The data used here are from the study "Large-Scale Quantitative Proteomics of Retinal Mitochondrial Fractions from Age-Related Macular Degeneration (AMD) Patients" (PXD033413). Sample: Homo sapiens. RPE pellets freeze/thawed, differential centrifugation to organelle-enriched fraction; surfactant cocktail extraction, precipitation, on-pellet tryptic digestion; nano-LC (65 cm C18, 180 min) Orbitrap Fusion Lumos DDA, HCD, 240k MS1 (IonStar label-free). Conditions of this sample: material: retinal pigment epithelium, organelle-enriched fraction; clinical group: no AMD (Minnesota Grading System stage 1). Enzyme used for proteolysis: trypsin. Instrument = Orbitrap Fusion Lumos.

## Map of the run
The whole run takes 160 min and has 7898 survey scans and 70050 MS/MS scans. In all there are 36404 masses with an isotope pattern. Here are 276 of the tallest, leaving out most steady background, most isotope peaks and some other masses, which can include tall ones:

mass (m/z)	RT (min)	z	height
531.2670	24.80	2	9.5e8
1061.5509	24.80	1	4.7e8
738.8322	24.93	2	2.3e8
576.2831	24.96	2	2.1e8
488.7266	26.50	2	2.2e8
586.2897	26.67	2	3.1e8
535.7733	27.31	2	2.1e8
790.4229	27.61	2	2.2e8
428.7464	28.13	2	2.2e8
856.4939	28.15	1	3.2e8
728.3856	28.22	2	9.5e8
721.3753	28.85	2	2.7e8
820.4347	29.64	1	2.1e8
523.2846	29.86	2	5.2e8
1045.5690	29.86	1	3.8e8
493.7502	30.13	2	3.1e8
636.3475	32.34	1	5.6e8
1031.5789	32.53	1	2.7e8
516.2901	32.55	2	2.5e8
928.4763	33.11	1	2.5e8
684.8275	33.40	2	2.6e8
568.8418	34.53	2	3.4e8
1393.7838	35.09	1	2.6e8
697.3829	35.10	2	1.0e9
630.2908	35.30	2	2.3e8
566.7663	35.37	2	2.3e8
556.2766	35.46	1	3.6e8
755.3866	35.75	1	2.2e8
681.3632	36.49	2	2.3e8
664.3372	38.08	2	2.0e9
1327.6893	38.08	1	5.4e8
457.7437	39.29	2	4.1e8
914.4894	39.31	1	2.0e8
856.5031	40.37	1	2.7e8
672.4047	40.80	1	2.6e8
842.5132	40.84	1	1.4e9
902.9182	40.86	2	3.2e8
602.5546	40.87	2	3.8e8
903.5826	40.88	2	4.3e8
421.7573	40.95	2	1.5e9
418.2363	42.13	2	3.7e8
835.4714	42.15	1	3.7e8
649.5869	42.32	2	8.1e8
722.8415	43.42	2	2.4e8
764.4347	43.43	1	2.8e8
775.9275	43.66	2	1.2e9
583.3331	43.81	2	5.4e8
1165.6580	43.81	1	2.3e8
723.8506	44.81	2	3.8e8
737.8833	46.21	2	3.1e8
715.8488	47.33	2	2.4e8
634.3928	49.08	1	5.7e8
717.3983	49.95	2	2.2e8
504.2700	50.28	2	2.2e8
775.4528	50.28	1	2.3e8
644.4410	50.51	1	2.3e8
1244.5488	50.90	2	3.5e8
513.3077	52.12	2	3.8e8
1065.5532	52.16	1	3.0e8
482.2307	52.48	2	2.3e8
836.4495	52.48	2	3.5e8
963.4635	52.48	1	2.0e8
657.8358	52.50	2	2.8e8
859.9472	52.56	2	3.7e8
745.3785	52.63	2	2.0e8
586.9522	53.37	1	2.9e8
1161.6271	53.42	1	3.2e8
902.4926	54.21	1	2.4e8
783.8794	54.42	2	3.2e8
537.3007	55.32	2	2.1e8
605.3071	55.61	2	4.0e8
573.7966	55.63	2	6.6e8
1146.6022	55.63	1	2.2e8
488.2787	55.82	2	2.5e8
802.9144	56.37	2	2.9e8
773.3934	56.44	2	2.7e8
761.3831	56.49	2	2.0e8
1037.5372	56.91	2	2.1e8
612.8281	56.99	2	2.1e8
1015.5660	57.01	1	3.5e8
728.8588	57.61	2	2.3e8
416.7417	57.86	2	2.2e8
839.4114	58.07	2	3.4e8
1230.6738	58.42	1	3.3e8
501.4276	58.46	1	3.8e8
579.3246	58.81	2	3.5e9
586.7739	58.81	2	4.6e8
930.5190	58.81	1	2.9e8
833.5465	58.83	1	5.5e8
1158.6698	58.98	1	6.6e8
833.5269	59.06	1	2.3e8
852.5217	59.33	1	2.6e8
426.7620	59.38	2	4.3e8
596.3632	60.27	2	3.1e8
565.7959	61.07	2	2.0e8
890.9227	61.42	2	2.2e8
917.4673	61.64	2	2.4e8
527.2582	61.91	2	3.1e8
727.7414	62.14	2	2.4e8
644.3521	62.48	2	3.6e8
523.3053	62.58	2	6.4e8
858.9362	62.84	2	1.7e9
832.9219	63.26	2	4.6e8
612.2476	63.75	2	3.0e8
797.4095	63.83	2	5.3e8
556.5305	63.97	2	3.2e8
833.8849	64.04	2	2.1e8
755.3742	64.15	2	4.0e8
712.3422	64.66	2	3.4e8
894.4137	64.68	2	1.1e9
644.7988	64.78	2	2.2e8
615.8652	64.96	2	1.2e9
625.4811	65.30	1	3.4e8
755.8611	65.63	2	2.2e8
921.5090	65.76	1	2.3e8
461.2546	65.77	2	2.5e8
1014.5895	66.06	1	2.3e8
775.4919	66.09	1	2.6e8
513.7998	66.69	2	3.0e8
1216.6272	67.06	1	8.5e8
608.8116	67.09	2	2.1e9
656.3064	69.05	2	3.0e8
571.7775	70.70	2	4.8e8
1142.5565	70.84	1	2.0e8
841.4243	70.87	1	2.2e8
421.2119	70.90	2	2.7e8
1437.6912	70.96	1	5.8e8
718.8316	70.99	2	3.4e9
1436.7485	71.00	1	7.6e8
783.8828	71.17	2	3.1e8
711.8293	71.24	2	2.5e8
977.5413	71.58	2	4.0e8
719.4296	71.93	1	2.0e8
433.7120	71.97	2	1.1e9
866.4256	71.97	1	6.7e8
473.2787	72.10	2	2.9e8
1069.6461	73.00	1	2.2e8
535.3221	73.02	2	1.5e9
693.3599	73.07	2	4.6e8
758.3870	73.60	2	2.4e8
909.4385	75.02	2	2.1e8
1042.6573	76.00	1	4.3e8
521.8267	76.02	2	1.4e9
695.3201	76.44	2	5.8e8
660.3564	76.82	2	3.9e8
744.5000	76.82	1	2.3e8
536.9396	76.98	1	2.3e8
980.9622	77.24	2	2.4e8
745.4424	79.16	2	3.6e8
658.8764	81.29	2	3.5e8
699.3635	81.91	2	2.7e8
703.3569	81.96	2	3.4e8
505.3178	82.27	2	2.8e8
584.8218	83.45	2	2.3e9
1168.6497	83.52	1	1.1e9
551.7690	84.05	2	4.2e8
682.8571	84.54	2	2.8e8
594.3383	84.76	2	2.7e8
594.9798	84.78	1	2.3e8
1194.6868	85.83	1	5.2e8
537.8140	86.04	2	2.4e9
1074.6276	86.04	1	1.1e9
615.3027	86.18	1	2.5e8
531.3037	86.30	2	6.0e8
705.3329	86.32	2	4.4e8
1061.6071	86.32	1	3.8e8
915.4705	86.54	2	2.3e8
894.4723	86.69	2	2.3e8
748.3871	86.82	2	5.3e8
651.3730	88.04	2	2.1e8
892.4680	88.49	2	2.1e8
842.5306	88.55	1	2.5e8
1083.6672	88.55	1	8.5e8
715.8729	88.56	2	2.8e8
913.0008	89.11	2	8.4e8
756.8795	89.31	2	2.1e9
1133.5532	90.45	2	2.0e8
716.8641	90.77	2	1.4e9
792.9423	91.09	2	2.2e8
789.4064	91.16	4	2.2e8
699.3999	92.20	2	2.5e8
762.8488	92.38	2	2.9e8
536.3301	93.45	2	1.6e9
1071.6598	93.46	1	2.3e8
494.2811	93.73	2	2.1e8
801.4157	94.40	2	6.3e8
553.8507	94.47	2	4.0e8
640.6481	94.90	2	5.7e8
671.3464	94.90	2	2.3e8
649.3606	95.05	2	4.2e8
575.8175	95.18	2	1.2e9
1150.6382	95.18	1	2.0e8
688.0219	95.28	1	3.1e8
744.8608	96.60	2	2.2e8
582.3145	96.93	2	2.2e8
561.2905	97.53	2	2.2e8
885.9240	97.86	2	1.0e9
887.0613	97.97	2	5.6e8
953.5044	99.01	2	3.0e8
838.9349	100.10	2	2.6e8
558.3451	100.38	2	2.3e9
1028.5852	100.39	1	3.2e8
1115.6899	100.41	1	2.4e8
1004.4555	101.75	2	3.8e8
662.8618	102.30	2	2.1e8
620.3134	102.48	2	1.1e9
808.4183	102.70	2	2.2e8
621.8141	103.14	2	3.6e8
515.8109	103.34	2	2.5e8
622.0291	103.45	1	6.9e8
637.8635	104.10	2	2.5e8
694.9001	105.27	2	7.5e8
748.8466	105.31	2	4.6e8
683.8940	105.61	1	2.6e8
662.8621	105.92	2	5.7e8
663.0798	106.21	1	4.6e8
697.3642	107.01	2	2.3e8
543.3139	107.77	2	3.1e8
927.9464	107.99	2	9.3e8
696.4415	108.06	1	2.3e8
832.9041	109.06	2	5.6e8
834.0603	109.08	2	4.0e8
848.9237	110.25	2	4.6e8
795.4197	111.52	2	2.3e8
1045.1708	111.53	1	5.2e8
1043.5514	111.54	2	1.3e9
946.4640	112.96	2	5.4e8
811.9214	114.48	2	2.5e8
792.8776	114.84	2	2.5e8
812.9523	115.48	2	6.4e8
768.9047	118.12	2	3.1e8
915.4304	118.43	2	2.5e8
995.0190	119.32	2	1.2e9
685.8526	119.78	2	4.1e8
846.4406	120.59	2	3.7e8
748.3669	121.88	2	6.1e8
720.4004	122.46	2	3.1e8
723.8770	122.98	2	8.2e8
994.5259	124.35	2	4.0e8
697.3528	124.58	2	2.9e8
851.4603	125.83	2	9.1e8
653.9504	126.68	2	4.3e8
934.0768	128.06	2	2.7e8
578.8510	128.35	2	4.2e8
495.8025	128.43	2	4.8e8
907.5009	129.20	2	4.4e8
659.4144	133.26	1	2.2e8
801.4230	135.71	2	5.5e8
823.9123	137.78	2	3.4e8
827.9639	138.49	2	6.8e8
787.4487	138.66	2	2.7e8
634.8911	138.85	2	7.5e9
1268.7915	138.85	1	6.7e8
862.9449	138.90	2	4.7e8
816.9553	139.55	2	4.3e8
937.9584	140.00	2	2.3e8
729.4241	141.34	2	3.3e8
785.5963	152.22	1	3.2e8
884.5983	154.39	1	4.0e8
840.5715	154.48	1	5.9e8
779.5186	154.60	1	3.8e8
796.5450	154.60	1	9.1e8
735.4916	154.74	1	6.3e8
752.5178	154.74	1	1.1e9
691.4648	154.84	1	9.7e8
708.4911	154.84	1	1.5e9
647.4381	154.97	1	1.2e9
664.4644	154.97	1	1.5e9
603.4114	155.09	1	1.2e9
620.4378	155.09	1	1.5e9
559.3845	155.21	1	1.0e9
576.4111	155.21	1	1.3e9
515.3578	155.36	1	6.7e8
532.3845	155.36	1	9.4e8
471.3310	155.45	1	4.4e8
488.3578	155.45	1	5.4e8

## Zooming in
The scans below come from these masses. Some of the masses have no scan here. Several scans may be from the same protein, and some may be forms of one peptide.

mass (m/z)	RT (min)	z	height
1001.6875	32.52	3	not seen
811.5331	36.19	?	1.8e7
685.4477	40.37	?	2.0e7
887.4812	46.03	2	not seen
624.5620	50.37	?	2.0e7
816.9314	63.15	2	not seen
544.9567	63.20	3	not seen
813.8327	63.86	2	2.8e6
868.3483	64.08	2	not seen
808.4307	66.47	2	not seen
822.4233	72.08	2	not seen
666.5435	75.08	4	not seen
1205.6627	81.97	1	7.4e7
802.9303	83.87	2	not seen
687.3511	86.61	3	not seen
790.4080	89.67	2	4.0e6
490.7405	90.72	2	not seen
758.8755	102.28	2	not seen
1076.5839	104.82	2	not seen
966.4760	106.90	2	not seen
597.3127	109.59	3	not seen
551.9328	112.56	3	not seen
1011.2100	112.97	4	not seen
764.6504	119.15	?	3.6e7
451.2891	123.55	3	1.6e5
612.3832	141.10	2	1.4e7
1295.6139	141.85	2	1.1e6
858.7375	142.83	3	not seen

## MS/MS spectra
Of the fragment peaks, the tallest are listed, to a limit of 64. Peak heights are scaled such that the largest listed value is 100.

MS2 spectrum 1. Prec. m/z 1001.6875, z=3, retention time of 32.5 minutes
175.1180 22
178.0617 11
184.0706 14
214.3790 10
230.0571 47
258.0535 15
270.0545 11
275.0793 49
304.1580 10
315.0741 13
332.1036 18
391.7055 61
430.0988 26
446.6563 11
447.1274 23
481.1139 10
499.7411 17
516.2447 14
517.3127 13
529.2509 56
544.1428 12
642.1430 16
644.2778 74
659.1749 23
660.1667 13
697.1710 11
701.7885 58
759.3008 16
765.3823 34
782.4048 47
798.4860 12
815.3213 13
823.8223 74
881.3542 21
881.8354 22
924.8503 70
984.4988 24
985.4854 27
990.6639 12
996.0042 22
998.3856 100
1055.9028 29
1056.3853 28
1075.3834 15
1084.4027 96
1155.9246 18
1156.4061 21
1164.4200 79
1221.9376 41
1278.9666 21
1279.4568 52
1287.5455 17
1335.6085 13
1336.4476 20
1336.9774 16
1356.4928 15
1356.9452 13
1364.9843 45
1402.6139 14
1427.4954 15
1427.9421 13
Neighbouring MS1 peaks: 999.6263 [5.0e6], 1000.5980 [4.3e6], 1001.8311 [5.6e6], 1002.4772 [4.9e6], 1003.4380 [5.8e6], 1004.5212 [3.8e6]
Assignment: C[Carbamidomethyl]NGDNDC[Carbamidomethyl]GDFSDEDDC[Carbamidomethyl]ESEPRPPC[Carbamidomethyl]R - confident
Source protein: Complement component C9 (C9, P02748)
Fragment matches:
175.1180,y1
258.0535,b2-NH3
275.0793,b2
315.0741,b3-NH3
332.1036,b3
391.7055,y6++
430.0988,b4-NH3
447.1274,b4
499.7411,y8++
529.2509,y4
544.1428,b5-NH3
644.2778,y10++
659.1749,b6-NH3
701.7885,y11++
759.3008,y12++
765.3823,y6-NH3
782.4048,y6
815.3213,y13-NH3++
823.8223,y13++
924.8503,y15++
996.0042,precursor-NH3+++
998.3856,y16++
1055.9028,y17++
1084.4027,y18++
1155.9246,y19-NH3++
1164.4200,y19++
1221.9376,y20++
1278.9666,y21++
1287.5455,y10
1364.9843,y23++

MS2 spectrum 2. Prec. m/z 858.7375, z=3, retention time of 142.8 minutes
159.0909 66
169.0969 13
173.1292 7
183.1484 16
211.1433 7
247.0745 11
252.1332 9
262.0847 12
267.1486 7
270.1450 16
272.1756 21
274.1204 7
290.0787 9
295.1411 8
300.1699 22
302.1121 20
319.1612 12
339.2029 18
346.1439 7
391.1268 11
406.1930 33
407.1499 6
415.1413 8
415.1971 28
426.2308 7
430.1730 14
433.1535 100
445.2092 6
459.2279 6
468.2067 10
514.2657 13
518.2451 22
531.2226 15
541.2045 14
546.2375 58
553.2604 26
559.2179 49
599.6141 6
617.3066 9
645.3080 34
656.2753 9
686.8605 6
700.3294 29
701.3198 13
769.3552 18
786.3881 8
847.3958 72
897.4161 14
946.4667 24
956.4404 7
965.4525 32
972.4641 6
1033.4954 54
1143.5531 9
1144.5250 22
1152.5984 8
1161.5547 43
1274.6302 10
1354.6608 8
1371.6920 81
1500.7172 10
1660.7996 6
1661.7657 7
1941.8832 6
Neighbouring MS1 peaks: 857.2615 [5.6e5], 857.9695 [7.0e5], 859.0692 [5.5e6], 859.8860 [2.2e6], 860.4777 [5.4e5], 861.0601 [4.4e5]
Assignment: MDWLVPATC[Carbamidomethyl]EPIQSVFFFSGDK - confident
Source protein: Vitronectin (VTN, P04004)
Fragment matches:
159.0909,Imm-W
169.0969,internal-PA
183.1484,internal-PI-CO
211.1433,internal-PI
247.0745,b2
252.1332,internal-PAT-H2O
262.0847,internal-TC[Carbamidomethyl]
267.1486,internal-FF-CO
270.1450,internal-PAT
272.1756,internal-WL-CO
274.1204,internal-DW-CO
290.0787,internal-C[Carbamidomethyl]E
295.1411,internal-FF
300.1699,internal-WL
302.1121,internal-DW
319.1612,y3
339.2029,internal-PIQ
391.1268,internal-TC[Carbamidomethyl]E
406.1930,y4
415.1413,b3-H2O
415.1971,y7-H2O++
426.2308,internal-PIQS
430.1730,internal-PATC[Carbamidomethyl]
433.1535,b3
514.2657,internal-DWLV
518.2451,a4
546.2375,b4
553.2604,y5
559.2179,internal-PATC[Carbamidomethyl]E
617.3066,a5
645.3080,b5
700.3294,y6
847.3958,y7
946.4667,y8
965.4525,y17++
1033.4954,y9
1143.5531,y10-H2O
1144.5250,y10-NH3
1161.5547,y10
1274.6302,y11
1354.6608,y12-NH3
1371.6920,y12

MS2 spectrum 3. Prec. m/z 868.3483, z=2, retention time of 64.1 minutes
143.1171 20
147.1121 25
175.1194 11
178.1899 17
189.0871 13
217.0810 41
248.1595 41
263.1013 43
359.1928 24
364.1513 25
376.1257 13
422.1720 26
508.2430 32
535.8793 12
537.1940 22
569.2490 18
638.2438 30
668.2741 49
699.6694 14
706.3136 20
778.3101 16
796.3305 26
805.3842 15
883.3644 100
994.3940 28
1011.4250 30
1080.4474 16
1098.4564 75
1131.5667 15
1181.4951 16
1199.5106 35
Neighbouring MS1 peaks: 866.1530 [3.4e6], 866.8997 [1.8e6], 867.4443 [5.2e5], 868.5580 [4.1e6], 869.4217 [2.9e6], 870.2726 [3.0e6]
Assignment: [Gln->pyro-Glu]-QYFDTSQSQC[Carbamidomethyl]METK - confident
Source protein: Zinc transporter ZIP12 (SLC39A12, Q504Y0)
Fragment matches:
147.1121,y1
189.0871,internal-TS
217.0810,internal-DT
248.1595,y2
263.1013,internal-FD
359.1928,y3-H2O
364.1513,internal-FDT
376.1257,internal-SQC[Carbamidomethyl]
422.1720,b3
508.2430,y4
537.1940,b4
638.2438,b5
668.2741,y5
778.3101,y6-H2O
796.3305,y6
883.3644,y7
994.3940,y8-NH3
1011.4250,y8
1080.4474,y9-H2O
1098.4564,y9
1181.4951,y10-H2O
1199.5106,y10

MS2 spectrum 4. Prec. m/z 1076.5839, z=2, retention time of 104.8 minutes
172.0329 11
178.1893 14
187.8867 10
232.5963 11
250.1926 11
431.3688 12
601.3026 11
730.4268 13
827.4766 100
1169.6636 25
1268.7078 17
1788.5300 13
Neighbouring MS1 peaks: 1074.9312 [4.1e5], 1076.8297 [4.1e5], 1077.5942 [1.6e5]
Assignment: TELPVTENVQTIPPPYVVR - possible
Source protein: BRISC and BRCA1-A complex member 1 (BABAM1, Q9NWV8), if the peptide is right
Fragment matches:
730.4268,y6
827.4766,y7
1169.6636,y10

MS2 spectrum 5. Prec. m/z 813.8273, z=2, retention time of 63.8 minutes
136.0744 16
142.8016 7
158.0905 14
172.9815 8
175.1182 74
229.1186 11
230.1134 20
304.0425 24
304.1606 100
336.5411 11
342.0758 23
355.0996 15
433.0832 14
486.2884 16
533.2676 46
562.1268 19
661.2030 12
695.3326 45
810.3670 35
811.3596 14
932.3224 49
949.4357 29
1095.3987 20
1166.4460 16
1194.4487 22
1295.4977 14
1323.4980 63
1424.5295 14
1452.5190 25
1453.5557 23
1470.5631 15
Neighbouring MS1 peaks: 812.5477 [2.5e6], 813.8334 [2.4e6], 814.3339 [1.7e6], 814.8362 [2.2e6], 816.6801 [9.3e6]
Assignment: C[Pyro-carbamidomethyl]C[Carbamidomethyl]EEVRDYVEER - probable
Source protein: Guanine nucleotide-binding protein G(T) subunit gamma-T1 (GNGT1, P63211)
Fragment matches:
136.0744,Imm-Y
158.0905,y1-NH3
175.1182,y1
229.1186,internal-EV
304.0425,b2
304.1606,y2
433.0832,b3
533.2676,y8++
562.1268,b4
661.2030,b5
695.3326,y5
810.3670,y6
932.3224,b7
949.4357,y7-NH3
1095.3987,b8
1194.4487,b9
1295.4977,a10
1323.4980,b10
1452.5190,b11

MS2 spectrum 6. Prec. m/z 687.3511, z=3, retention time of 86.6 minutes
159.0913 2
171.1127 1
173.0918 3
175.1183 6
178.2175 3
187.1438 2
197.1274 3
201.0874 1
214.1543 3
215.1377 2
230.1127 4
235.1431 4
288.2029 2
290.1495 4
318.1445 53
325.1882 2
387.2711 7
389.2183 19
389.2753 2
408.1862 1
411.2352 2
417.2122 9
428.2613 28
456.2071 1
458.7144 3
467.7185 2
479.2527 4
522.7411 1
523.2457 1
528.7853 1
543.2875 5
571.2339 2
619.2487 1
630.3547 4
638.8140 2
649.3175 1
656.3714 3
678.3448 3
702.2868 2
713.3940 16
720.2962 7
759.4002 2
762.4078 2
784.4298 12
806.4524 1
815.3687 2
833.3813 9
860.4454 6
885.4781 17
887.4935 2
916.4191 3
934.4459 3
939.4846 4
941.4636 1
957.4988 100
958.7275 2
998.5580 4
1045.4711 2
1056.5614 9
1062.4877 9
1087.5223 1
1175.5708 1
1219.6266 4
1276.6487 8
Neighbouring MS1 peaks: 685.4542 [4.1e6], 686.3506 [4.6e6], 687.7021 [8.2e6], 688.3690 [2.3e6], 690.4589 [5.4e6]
Assignment: KAC[Carbamidomethyl]GDSTLTQITAGLDPVGR - confident
Source protein: Guanine nucleotide-binding protein G(I)/G(S)/G(T) subunit beta-2 (GNB2, P62879)
Fragment matches:
175.1183,y1
230.1127,internal-TAG
408.1862,b8-H2O++
411.2352,y4-NH3
428.2613,y4
458.7144,b9-H2O++
467.7185,b9++
522.7411,b10-H2O++
523.2457,b10-H2O++ 13C
543.2875,y5
619.2487,b6
638.8140,b12++
656.3714,y6
702.2868,b7-H2O
713.3940,y7
720.2962,b7
784.4298,y8
815.3687,b8-H2O
833.3813,b8
885.4781,y9
916.4191,b9-H2O
998.5580,y10
1062.4877,b10
1175.5708,b11

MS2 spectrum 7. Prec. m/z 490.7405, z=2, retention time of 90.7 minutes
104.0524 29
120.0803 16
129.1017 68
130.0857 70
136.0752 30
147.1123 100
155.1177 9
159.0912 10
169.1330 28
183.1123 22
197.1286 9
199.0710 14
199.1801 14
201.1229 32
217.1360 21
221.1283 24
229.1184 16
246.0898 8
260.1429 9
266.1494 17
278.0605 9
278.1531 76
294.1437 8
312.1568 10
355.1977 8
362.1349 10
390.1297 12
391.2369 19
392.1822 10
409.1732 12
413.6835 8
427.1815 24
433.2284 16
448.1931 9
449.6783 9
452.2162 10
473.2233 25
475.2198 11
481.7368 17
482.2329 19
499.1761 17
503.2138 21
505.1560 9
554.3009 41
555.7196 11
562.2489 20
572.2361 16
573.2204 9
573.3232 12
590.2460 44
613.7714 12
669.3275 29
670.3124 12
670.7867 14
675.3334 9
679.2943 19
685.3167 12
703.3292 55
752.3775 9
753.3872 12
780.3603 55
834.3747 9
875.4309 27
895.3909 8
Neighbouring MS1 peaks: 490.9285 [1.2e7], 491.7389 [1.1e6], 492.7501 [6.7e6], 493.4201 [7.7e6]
Assignment: no confident match

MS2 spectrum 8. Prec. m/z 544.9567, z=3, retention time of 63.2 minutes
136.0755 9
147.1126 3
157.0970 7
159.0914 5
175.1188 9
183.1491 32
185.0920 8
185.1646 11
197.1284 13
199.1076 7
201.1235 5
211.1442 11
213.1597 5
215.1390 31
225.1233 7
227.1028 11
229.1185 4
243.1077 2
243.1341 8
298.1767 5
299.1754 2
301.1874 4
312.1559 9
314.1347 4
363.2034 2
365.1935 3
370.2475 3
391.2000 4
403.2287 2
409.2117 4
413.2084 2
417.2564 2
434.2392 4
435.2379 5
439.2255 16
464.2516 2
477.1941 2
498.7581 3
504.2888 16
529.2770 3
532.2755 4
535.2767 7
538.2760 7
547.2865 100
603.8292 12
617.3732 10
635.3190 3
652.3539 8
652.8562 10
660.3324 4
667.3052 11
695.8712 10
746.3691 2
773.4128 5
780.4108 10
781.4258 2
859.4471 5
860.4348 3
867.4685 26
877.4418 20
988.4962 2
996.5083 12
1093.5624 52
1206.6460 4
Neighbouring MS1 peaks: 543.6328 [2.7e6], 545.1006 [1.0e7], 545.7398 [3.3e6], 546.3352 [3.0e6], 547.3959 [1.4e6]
Assignment: ELSPLPESYLSNKR - confident
Source protein: Acyl-coenzyme A diphosphatase FITM2 (FITM2, Q8N6M3)
Fragment matches:
136.0755,Imm-Y
157.0970,internal-SP-CO
175.1188,y1
183.1491,internal-PL-CO
185.0920,internal-SP
199.1076,internal-PE-CO
201.1235,internal-LS
211.1442,internal-PL
215.1390,a2
225.1233,b2-H2O
227.1028,internal-PE
243.1341,b2
298.1767,internal-LSP
312.1559,b3-H2O
314.1347,internal-PES
409.2117,b4-H2O
417.2564,y3
434.2392,y7++
435.2379,y11+++
464.2516,y12+++
498.7581,y8++
504.2888,y4
538.2760,y9-H2O++
547.2865,y9++
603.8292,y10++
617.3732,y5
652.3539,y11++
652.8562,y11++ 13C
695.8712,y12++
867.4685,y7
996.5083,y8
1093.5624,y9
1206.6460,y10

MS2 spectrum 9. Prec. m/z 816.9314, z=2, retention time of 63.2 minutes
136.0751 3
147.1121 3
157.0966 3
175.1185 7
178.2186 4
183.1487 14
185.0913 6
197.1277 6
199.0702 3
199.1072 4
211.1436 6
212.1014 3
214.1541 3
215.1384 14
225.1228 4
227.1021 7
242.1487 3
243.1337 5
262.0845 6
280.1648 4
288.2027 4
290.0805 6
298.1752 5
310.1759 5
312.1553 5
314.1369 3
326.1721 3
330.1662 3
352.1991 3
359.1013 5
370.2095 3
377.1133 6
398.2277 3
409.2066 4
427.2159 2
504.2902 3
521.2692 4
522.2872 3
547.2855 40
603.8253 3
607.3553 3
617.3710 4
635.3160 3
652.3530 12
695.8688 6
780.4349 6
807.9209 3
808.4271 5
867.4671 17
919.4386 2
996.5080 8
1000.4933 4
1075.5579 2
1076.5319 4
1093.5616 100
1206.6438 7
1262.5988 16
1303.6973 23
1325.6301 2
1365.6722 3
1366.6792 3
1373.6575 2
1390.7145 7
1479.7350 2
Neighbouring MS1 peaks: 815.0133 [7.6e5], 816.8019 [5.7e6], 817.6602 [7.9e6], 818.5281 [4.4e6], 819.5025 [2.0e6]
The same neutral mass as scan 8, at another charge and at about the same time. The peaks in common include scan 8's y7, y8, y9, y9++, y10, y10++, y11++ and y12++.
Assignment: ELSPLPESYLSNKR - confident
Source protein: Acyl-coenzyme A diphosphatase FITM2 (FITM2, Q8N6M3)
Fragment matches:
136.0751,Imm-Y
157.0966,internal-SP-CO
175.1185,y1
183.1487,internal-PL-CO
185.0913,internal-SP
199.1072,internal-PE-CO
211.1436,internal-PL
215.1384,a2
225.1228,b2-H2O
227.1021,internal-PE
243.1337,b2
280.1648,internal-LSP-H2O
298.1752,internal-LSP
312.1553,b3-H2O
314.1369,internal-PES
330.1662,b3
409.2066,b4-H2O
427.2159,b4
504.2902,y4
522.2872,b5-H2O
547.2855,y9++
603.8253,y10++
617.3710,y5
652.3530,y11++
695.8688,y12++
780.4349,y6
807.9209,precursor-H2O++
808.4271,precursor-H2O++ 13C
867.4671,y7
996.5080,y8
1075.5579,y9-H2O
1076.5319,y9-NH3
1093.5616,y9
1206.6438,y10
1303.6973,y11

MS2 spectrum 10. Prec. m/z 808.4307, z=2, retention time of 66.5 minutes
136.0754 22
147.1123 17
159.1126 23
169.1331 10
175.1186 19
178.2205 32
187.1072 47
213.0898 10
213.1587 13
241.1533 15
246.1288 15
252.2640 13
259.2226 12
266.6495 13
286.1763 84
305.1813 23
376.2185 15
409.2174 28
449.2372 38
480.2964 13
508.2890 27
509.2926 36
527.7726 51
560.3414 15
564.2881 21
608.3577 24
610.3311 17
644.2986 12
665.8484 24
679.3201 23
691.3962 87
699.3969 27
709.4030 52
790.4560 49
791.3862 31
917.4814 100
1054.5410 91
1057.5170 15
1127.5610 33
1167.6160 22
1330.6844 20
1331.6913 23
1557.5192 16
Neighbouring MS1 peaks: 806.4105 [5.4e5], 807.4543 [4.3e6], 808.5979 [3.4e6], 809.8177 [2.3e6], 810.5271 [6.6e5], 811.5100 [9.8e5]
Assignment: SVVYIHGGGWALASAK - confident
Source protein: Neutral cholesterol ester hydrolase 1 (NCEH1, Q6PIU2)
Fragment matches:
136.0754,Imm-Y
147.1123,y1
159.1126,a2
187.1072,b2
286.1763,b3
305.1813,y3
376.2185,y4
449.2372,b4
527.7726,y11++
560.3414,y6
564.2881,b11++
665.8484,y13++
917.4814,y10
1054.5410,y11
1127.5610,b11
1167.6160,y12
1330.6844,y13
1331.6913,y13 13C

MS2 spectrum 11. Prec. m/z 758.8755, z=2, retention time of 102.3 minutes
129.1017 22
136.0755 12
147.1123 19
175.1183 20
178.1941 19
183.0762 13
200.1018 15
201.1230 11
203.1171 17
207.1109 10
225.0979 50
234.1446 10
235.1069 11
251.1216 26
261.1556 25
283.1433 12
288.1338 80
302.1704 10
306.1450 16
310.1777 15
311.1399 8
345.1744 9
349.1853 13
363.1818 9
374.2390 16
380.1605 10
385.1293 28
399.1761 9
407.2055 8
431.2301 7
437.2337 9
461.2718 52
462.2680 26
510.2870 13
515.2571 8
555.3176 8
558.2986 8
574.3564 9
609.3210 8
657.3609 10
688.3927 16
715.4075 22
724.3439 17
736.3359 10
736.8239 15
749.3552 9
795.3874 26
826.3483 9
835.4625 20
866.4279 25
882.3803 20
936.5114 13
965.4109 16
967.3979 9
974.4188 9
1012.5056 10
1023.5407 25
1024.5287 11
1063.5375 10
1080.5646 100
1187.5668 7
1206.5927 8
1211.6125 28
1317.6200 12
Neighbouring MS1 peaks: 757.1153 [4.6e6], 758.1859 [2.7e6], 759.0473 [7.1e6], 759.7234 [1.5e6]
Assignment: ASFMGSTFNISLNK - confident
Source protein: Bestrophin-1 (BEST1, O76090)
Fragment matches:
129.1017,y1-H2O
147.1123,y1
261.1556,y2
288.1338,b3-H2O
306.1450,b3
374.2390,y3
461.2718,y4
574.3564,y5
688.3927,y6
835.4625,y7
936.5114,y8
1023.5407,y9
1063.5375,y10-NH3
1080.5646,y10
1211.6125,y11

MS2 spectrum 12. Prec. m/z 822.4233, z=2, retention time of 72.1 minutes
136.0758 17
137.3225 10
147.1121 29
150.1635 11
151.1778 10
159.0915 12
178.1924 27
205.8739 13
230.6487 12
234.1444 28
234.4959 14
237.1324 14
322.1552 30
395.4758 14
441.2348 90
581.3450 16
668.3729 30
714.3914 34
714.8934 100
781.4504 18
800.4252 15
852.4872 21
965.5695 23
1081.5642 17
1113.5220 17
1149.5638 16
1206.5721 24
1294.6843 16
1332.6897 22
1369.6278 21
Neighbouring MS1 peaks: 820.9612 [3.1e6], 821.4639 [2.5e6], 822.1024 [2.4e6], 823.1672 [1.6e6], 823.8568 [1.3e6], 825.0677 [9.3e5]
Assignment: WYEEALAISPTHVK - confident
Source protein: Tetratricopeptide repeat protein 7B (TTC7B, Q86TV6)
Fragment matches:
136.0758,Imm-Y
147.1121,y1
159.0915,Imm-W
322.1552,a2
581.3450,y5
668.3729,y6
781.4504,y7
852.4872,y8
965.5695,y9
1294.6843,y12

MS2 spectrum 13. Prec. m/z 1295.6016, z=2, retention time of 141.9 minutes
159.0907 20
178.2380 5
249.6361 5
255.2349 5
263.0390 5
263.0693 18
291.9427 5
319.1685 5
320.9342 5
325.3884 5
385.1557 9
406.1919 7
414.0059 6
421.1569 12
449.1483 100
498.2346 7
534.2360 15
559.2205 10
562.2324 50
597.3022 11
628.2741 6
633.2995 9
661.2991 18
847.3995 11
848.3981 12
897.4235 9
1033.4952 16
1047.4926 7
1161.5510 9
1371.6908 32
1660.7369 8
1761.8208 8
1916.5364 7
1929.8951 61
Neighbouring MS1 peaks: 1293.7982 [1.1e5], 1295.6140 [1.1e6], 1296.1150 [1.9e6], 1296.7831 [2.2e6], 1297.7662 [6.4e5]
Relative to scan 2, the neutral mass is about 16.00 Da heavier. Shared peaks include that scan's y4, y7, y9, y10 and y12. Shifted by that mass: that scan's b2 to 263.0693, b3 to 449.1483, b4 to 562.2324, b5 to 661.2991.
Assignment: M[Oxidation]DWLVPATC[Carbamidomethyl]EPIQSVFFFSGDK - confident
Source protein: Vitronectin (VTN, P04004)
Fragment matches:
159.0907,Imm-W
263.0693,b2
406.1919,y4
421.1569,a3
449.1483,b3
498.2346,b4-CH4SO
534.2360,a4
559.2205,internal-PATC[Carbamidomethyl]E
562.2324,b4
597.3022,b5-CH4SO
661.2991,b5
847.3995,y7
1033.4952,y9
1161.5510,y10
1371.6908,y12
1761.8208,y15
1929.8951,y17

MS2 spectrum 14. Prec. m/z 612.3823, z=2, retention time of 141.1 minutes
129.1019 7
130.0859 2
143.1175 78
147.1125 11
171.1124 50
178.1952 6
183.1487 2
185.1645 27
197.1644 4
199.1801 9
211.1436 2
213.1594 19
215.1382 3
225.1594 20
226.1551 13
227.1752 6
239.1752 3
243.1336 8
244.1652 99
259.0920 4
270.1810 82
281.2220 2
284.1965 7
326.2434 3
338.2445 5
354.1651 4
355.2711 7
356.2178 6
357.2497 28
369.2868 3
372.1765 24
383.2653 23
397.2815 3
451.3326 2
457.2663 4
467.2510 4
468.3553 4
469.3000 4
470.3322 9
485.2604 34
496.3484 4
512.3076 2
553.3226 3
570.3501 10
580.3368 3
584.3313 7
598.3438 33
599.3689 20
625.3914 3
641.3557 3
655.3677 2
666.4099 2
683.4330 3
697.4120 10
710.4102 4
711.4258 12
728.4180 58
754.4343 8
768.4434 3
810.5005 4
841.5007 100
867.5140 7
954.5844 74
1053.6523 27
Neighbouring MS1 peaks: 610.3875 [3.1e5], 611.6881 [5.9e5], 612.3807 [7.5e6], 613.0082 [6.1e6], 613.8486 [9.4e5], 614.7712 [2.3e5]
Assignment: GIVLLEELLPK - confident
Source protein: Mitochondrial fission 1 protein (FIS1, Q9Y3D6)
Fragment matches:
129.1019,y1-H2O
130.0859,y1-NH3
143.1175,a2
147.1125,y1
171.1124,b2
183.1487,internal-LP-CO
185.1645,internal-IV-CO
199.1801,internal-LL-CO
211.1436,internal-LP
213.1594,internal-IV
215.1382,internal-LE-CO
226.1551,y2-H2O
227.1752,internal-LL
243.1336,internal-LE
244.1652,y2
259.0920,internal-EE
270.1810,b3
326.2434,internal-IVL
354.1651,internal-LEE-H2O
355.2711,a4
356.2178,internal-LLE
357.2497,y3
372.1765,internal-LEE
383.2653,b4
468.3553,a5
470.3322,y4
485.2604,internal-LLEE
496.3484,b5
599.3689,y5
625.3914,b6
710.4102,y6-H2O
728.4180,y6
754.4343,b7
841.5007,y7
867.5140,b8
954.5844,y8
1053.6523,y9

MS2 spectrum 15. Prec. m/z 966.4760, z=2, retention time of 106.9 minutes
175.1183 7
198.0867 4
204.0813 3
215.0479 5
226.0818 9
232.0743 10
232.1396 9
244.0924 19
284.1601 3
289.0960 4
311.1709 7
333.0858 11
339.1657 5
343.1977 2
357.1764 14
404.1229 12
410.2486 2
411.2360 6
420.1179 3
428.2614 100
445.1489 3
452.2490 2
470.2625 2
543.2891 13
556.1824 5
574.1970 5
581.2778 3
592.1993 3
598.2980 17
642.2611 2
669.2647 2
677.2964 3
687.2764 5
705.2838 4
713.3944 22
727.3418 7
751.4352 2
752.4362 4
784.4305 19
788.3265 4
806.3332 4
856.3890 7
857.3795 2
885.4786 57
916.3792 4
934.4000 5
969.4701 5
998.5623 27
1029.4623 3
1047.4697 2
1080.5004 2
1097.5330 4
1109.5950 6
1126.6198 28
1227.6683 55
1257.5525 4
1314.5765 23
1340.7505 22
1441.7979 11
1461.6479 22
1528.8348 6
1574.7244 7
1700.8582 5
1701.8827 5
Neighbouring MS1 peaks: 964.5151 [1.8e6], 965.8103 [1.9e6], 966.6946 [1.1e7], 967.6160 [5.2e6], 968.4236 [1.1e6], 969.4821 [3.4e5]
Relative to scan 6, the neutral mass is about 128.09 Da lighter. Recurring here: scan 6's y1, y4, y5, y7, y8, y9 and y10. Shifted by that mass: that scan's b7 to 592.1993 (b6 here), b8 to 705.2838 (b7 here), b10 to 934.4000 (b9 here), b11 to 1047.4697 (b10 here).
Assignment: AC[Carbamidomethyl]GDSTLTQITAGLDPVGR - confident
Source protein: Guanine nucleotide-binding protein G(I)/G(S)/G(T) subunit beta-2 (GNB2, P62879)
Fragment matches:
175.1183,y1
204.0813,a2
232.0743,b2
232.1396,y2
289.0960,b3
333.0858,internal-C[Carbamidomethyl]GD
343.1977,internal-LTQ
404.1229,b4
410.2486,y4-H2O
411.2360,y4-NH3
420.1179,internal-C[Carbamidomethyl]GDS
428.2614,y4
543.2891,y5
574.1970,b6-H2O
592.1993,b6
687.2764,b7-H2O
705.2838,b7
713.3944,y7
784.4305,y8
788.3265,b8-H2O
806.3332,b8
885.4786,y9
916.3792,b9-H2O
934.4000,b9
998.5623,y10
1029.4623,b10-H2O
1047.4697,b10
1109.5950,y11-NH3
1126.6198,y11
1227.6683,y12
1340.7505,y13
1441.7979,y14
1528.8348,y15
Likely interfering peptide: ENILFGC[Carbamidomethyl]QLEEPYYR (2+, m/z 965.95): b2 244.0924, b3 357.1764, b4 470.2625, y4 598.2980, y5 727.3418, y7 969.4701, y9 1257.5525, y10 1314.5765, y11 1461.6479, y12 1574.7244

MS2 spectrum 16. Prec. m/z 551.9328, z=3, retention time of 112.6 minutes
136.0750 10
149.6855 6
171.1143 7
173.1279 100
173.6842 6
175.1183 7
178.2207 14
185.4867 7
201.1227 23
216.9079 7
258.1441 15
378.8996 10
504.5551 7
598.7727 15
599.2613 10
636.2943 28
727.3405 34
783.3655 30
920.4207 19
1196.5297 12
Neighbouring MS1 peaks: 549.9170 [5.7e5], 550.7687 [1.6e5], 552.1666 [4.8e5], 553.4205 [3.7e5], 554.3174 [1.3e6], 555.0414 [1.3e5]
Assignment: SLSAVFEHFAMMQR - probable
Source protein: Vitronectin (VTN, P04004)
Fragment matches:
171.1143,internal-AV
173.1279,a2
175.1183,y1
201.1227,b2
258.1441,internal-SAV
598.7727,y9++
636.2943,y5
727.3405,y12++
783.3655,y6
920.4207,y7
1196.5297,y9

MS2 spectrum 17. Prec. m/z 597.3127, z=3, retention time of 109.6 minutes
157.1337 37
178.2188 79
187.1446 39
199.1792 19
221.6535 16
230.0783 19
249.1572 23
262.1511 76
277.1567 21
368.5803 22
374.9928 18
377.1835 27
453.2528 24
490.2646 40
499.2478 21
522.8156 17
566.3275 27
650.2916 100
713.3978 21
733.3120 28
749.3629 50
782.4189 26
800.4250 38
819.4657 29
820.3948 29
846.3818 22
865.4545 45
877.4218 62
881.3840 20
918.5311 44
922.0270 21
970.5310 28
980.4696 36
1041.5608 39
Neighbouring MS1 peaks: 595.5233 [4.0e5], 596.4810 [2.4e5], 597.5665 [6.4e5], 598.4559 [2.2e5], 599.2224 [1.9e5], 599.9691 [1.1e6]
Assignment: TTHLLFSLGAVC[Carbamidomethyl]LDSR - confident
Source protein: Zinc finger ZZ-type and EF-hand domain-containing protein 1 (ZZEF1, O43149)
Fragment matches:
262.1511,y2
377.1835,y3
453.2528,b4
490.2646,y4
566.3275,b5
650.2916,y5
713.3978,b6
749.3629,y6
782.4189,b7-H2O
800.4250,b7
820.3948,y7
877.4218,y8
970.5310,b9
1041.5608,b10

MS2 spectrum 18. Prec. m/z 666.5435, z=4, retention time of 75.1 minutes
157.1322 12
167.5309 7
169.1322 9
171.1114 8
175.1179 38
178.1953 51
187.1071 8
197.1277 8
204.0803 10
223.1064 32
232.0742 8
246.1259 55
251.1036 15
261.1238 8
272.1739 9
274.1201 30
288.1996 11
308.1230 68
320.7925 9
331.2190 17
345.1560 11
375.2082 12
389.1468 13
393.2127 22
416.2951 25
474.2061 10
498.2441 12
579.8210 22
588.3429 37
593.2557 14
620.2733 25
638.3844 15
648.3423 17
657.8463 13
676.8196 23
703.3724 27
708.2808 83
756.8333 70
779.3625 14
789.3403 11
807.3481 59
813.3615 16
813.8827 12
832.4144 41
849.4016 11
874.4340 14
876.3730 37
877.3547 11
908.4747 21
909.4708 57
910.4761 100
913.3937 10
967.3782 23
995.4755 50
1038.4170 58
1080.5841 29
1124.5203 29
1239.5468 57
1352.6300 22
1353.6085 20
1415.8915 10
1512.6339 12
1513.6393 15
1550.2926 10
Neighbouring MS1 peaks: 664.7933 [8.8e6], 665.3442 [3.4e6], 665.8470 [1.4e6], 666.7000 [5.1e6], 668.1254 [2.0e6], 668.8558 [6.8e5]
Assignment: KGDEYDVC[Carbamidomethyl]AIC[Carbamidomethyl]LDEYEDGDKLR - confident
Source protein: E3 ubiquitin-protein ligase RNF13 (RNF13, O43567)
Fragment matches:
175.1179,y1
204.0803,internal-C[Carbamidomethyl]A-CO
232.0742,internal-C[Carbamidomethyl]A
246.1259,internal-IC[Carbamidomethyl]-CO
274.1201,internal-IC[Carbamidomethyl]
288.1996,y2
345.1560,internal-C[Carbamidomethyl]AI
389.1468,internal-C[Carbamidomethyl]LD
416.2951,y3
498.2441,y8++
588.3429,y5
593.2557,b5
620.2733,y10++
676.8196,y11++
703.3724,y6
708.2808,b6
756.8333,y12++
789.3403,b7-H2O
807.3481,b7
832.4144,y7
967.3782,b8
995.4755,y8
1038.4170,b9
1124.5203,y9
1239.5468,y10
1352.6300,y11

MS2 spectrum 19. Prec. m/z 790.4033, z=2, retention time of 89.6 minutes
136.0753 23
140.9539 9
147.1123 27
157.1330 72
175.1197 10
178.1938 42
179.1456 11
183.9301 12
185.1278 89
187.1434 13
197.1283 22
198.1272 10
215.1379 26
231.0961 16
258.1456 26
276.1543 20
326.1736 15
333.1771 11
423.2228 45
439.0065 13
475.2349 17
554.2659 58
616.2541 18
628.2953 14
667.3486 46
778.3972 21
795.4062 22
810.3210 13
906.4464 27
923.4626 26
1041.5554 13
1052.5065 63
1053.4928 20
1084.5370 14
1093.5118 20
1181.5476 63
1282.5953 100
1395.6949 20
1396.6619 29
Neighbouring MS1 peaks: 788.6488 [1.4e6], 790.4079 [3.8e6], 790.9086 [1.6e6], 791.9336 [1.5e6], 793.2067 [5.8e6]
Assignment: LALTEEQQLMFEK - confident
Source protein: Bestrophin-1 (BEST1, O76090)
Fragment matches:
147.1123,y1
157.1330,a2
185.1278,b2
187.1434,internal-LT-CO
197.1283,internal-LT-H2O
215.1379,internal-LT
231.0961,internal-TE
258.1456,y2-H2O
276.1543,y2
423.2228,y3
554.2659,y4
667.3486,y5
795.4062,y6
923.4626,y7
1052.5065,y8
1181.5476,y9
1282.5953,y10

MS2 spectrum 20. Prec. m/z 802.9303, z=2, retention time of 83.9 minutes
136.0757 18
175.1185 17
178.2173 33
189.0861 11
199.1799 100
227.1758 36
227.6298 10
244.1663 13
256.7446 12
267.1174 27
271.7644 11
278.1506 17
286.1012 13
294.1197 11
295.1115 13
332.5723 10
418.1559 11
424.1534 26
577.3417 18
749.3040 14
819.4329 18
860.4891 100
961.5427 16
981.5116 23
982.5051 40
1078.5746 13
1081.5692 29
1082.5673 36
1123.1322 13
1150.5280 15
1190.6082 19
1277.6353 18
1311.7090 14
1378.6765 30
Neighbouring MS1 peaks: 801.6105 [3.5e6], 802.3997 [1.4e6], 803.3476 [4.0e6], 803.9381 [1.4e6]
Assignment: LITSDNTPSVSLVMK - confident
Source protein: Inactive phospholipase C-like protein 1 (PLCL1, Q15111)
Fragment matches:
189.0861,internal-TS
199.1799,a2
227.1758,b2
278.1506,y2
418.1559,internal-TSDN
577.3417,y5
860.4891,y8
961.5427,y9
1190.6082,y11
1277.6353,y12
1378.6765,y13

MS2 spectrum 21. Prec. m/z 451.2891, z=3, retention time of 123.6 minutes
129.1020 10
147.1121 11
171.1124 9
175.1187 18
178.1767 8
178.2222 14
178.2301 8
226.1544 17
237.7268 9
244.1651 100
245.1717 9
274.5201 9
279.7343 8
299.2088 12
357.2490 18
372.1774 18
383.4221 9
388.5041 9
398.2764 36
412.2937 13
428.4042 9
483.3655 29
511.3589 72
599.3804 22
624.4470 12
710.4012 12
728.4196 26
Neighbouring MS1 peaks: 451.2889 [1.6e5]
Relative to scan 14, this peptide measures about 128.10 Da heavier. Recurring here: scan 14's y1, y2, y3, y5 and y6. Moved by the same mass: that scan's b2 to 299.2088 (b3 here), b3 to 398.2764 (b4 here), b4 to 511.3589 (b5 here), b5 to 624.4470 (b6 here).
Assignment: KGIVLLEELLPK - confident
Source protein: Mitochondrial fission 1 protein (FIS1, Q9Y3D6)
Fragment matches:
129.1020,y1-H2O
147.1121,y1
171.1124,internal-GI
226.1544,y2-H2O
244.1651,y2
299.2088,b3
357.2490,y3
372.1774,internal-LEE
398.2764,b4
483.3655,a5
511.3589,b5
599.3804,y5
624.4470,b6
710.4012,y6-H2O
728.4196,y6

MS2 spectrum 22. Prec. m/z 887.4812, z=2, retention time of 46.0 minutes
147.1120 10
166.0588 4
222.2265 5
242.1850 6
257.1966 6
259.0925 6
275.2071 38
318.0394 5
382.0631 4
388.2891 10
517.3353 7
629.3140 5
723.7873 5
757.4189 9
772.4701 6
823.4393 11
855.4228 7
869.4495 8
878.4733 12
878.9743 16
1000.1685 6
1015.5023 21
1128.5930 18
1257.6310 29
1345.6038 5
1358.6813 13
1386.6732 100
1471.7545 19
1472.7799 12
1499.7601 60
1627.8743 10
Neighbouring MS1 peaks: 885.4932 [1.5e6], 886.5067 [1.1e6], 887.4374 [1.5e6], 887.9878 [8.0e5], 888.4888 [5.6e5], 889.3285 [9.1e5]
Assignment: ASTLLRDEELEEIKK - confident
Source protein: Calcineurin B homologous protein 1 (CHP1, Q99653)
Fragment matches:
147.1120,y1
242.1850,internal-IK
257.1966,y2-H2O
259.0925,internal-EE
275.2071,y2
388.2891,y3
517.3353,y4
629.3140,b11++
757.4189,b7
869.4495,b8-NH3
878.4733,precursor-H2O++
878.9743,precursor-NH3++
1015.5023,b9
1128.5930,b10
1257.6310,b11
1358.6813,a12
1386.6732,b12
1471.7545,a13
1499.7601,b13
1627.8743,b14

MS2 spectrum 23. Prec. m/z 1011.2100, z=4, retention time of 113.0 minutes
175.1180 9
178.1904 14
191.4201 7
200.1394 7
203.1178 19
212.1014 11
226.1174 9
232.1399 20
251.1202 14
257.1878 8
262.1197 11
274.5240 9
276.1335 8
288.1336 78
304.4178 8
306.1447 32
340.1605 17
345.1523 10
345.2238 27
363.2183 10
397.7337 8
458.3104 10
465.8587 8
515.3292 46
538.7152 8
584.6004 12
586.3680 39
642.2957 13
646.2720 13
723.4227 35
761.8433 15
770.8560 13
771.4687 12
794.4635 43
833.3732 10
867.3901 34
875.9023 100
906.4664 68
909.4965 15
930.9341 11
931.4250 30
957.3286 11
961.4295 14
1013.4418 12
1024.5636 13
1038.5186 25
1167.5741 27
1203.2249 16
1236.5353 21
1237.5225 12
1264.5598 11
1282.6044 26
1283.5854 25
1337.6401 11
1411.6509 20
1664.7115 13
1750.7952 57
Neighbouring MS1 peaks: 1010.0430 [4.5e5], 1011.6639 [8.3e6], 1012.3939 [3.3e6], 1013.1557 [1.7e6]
Assignment: ASFMGSTFNISLNKEEMEFQPNQEDEEDAHAGIIGR - probable
Source protein: Bestrophin-1 (BEST1, O76090)
Fragment matches:
175.1180,y1
212.1014,internal-PN
226.1174,internal-QP
232.1399,y2
262.1197,internal-FN
276.1335,internal-FQ
288.1336,b3-H2O
306.1447,b3
340.1605,internal-QPN
345.2238,y3
397.7337,y8++
458.3104,y4
515.3292,y5
586.3680,y6
723.4227,y7
761.8433,y14-NH3++
794.4635,y8
867.3901,y16-NH3++
875.9023,y16++
909.4965,y9
930.9341,y17-H2O++
931.4250,y17-NH3++
1038.5186,y10
1167.5741,y11
1282.6044,y12
1411.6509,y13
1750.7952,y16

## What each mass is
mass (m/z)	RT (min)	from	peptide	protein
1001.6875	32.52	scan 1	C[Carbamidomethyl]NGDNDC[Carbamidomethyl]GDFSDEDDC[Carbamidomethyl]ESEPRPPC[Carbamidomethyl]R	C9
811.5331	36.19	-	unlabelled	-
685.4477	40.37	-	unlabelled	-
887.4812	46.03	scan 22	ASTLLRDEELEEIKK	CHP1
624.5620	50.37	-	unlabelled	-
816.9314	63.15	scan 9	ELSPLPESYLSNKR	FITM2
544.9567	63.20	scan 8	ELSPLPESYLSNKR	FITM2
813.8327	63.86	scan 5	C[Pyro-carbamidomethyl]C[Carbamidomethyl]EEVRDYVEER	GNGT1
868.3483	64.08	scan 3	[Gln->pyro-Glu]-QYFDTSQSQC[Carbamidomethyl]METK	SLC39A12
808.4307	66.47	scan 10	SVVYIHGGGWALASAK	NCEH1
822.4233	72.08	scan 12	WYEEALAISPTHVK	TTC7B
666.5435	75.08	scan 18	KGDEYDVC[Carbamidomethyl]AIC[Carbamidomethyl]LDEYEDGDKLR	RNF13
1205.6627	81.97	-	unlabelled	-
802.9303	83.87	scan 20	LITSDNTPSVSLVMK	PLCL1
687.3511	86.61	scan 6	KAC[Carbamidomethyl]GDSTLTQITAGLDPVGR	GNB2
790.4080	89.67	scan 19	LALTEEQQLMFEK	BEST1
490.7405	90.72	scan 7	unlabelled	-
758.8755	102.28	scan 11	ASFMGSTFNISLNK	BEST1
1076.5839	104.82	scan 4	TELPVTENVQTIPPPYVVR (uncertain)	BABAM1, if the peptide is right
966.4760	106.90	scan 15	AC[Carbamidomethyl]GDSTLTQITAGLDPVGR	GNB2
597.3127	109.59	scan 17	TTHLLFSLGAVC[Carbamidomethyl]LDSR	ZZEF1
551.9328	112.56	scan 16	SLSAVFEHFAMMQR	VTN
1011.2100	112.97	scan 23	ASFMGSTFNISLNKEEMEFQPNQEDEEDAHAGIIGR	BEST1
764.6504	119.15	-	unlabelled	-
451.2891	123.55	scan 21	KGIVLLEELLPK	FIS1
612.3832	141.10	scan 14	GIVLLEELLPK	FIS1
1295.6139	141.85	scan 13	M[Oxidation]DWLVPATC[Carbamidomethyl]EPIQSVFFFSGDK	VTN
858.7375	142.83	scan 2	MDWLVPATC[Carbamidomethyl]EPIQSVFFFSGDK	VTN

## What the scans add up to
- Scans 2, 13 and 16: 2 peptides of Vitronectin (VTN, P04004). These scans cover residues 297-310 and 422-443 of its 478 residues.
- Scans 6 and 15: 2 peptides of Guanine nucleotide-binding protein G(I)/G(S)/G(T) subunit beta-2 (GNB2, P62879). These scans cover residues 23-42 of its 340 residues.
- Scans 11, 19 and 23: 3 peptides of Bestrophin-1 (BEST1, O76090). These scans cover residues 52-64 and 357-392 of its 585 residues.
- Scans 14 and 21: 2 peptides of Mitochondrial fission 1 protein (FIS1, Q9Y3D6). These scans cover residues 53-64 of its 152 residues.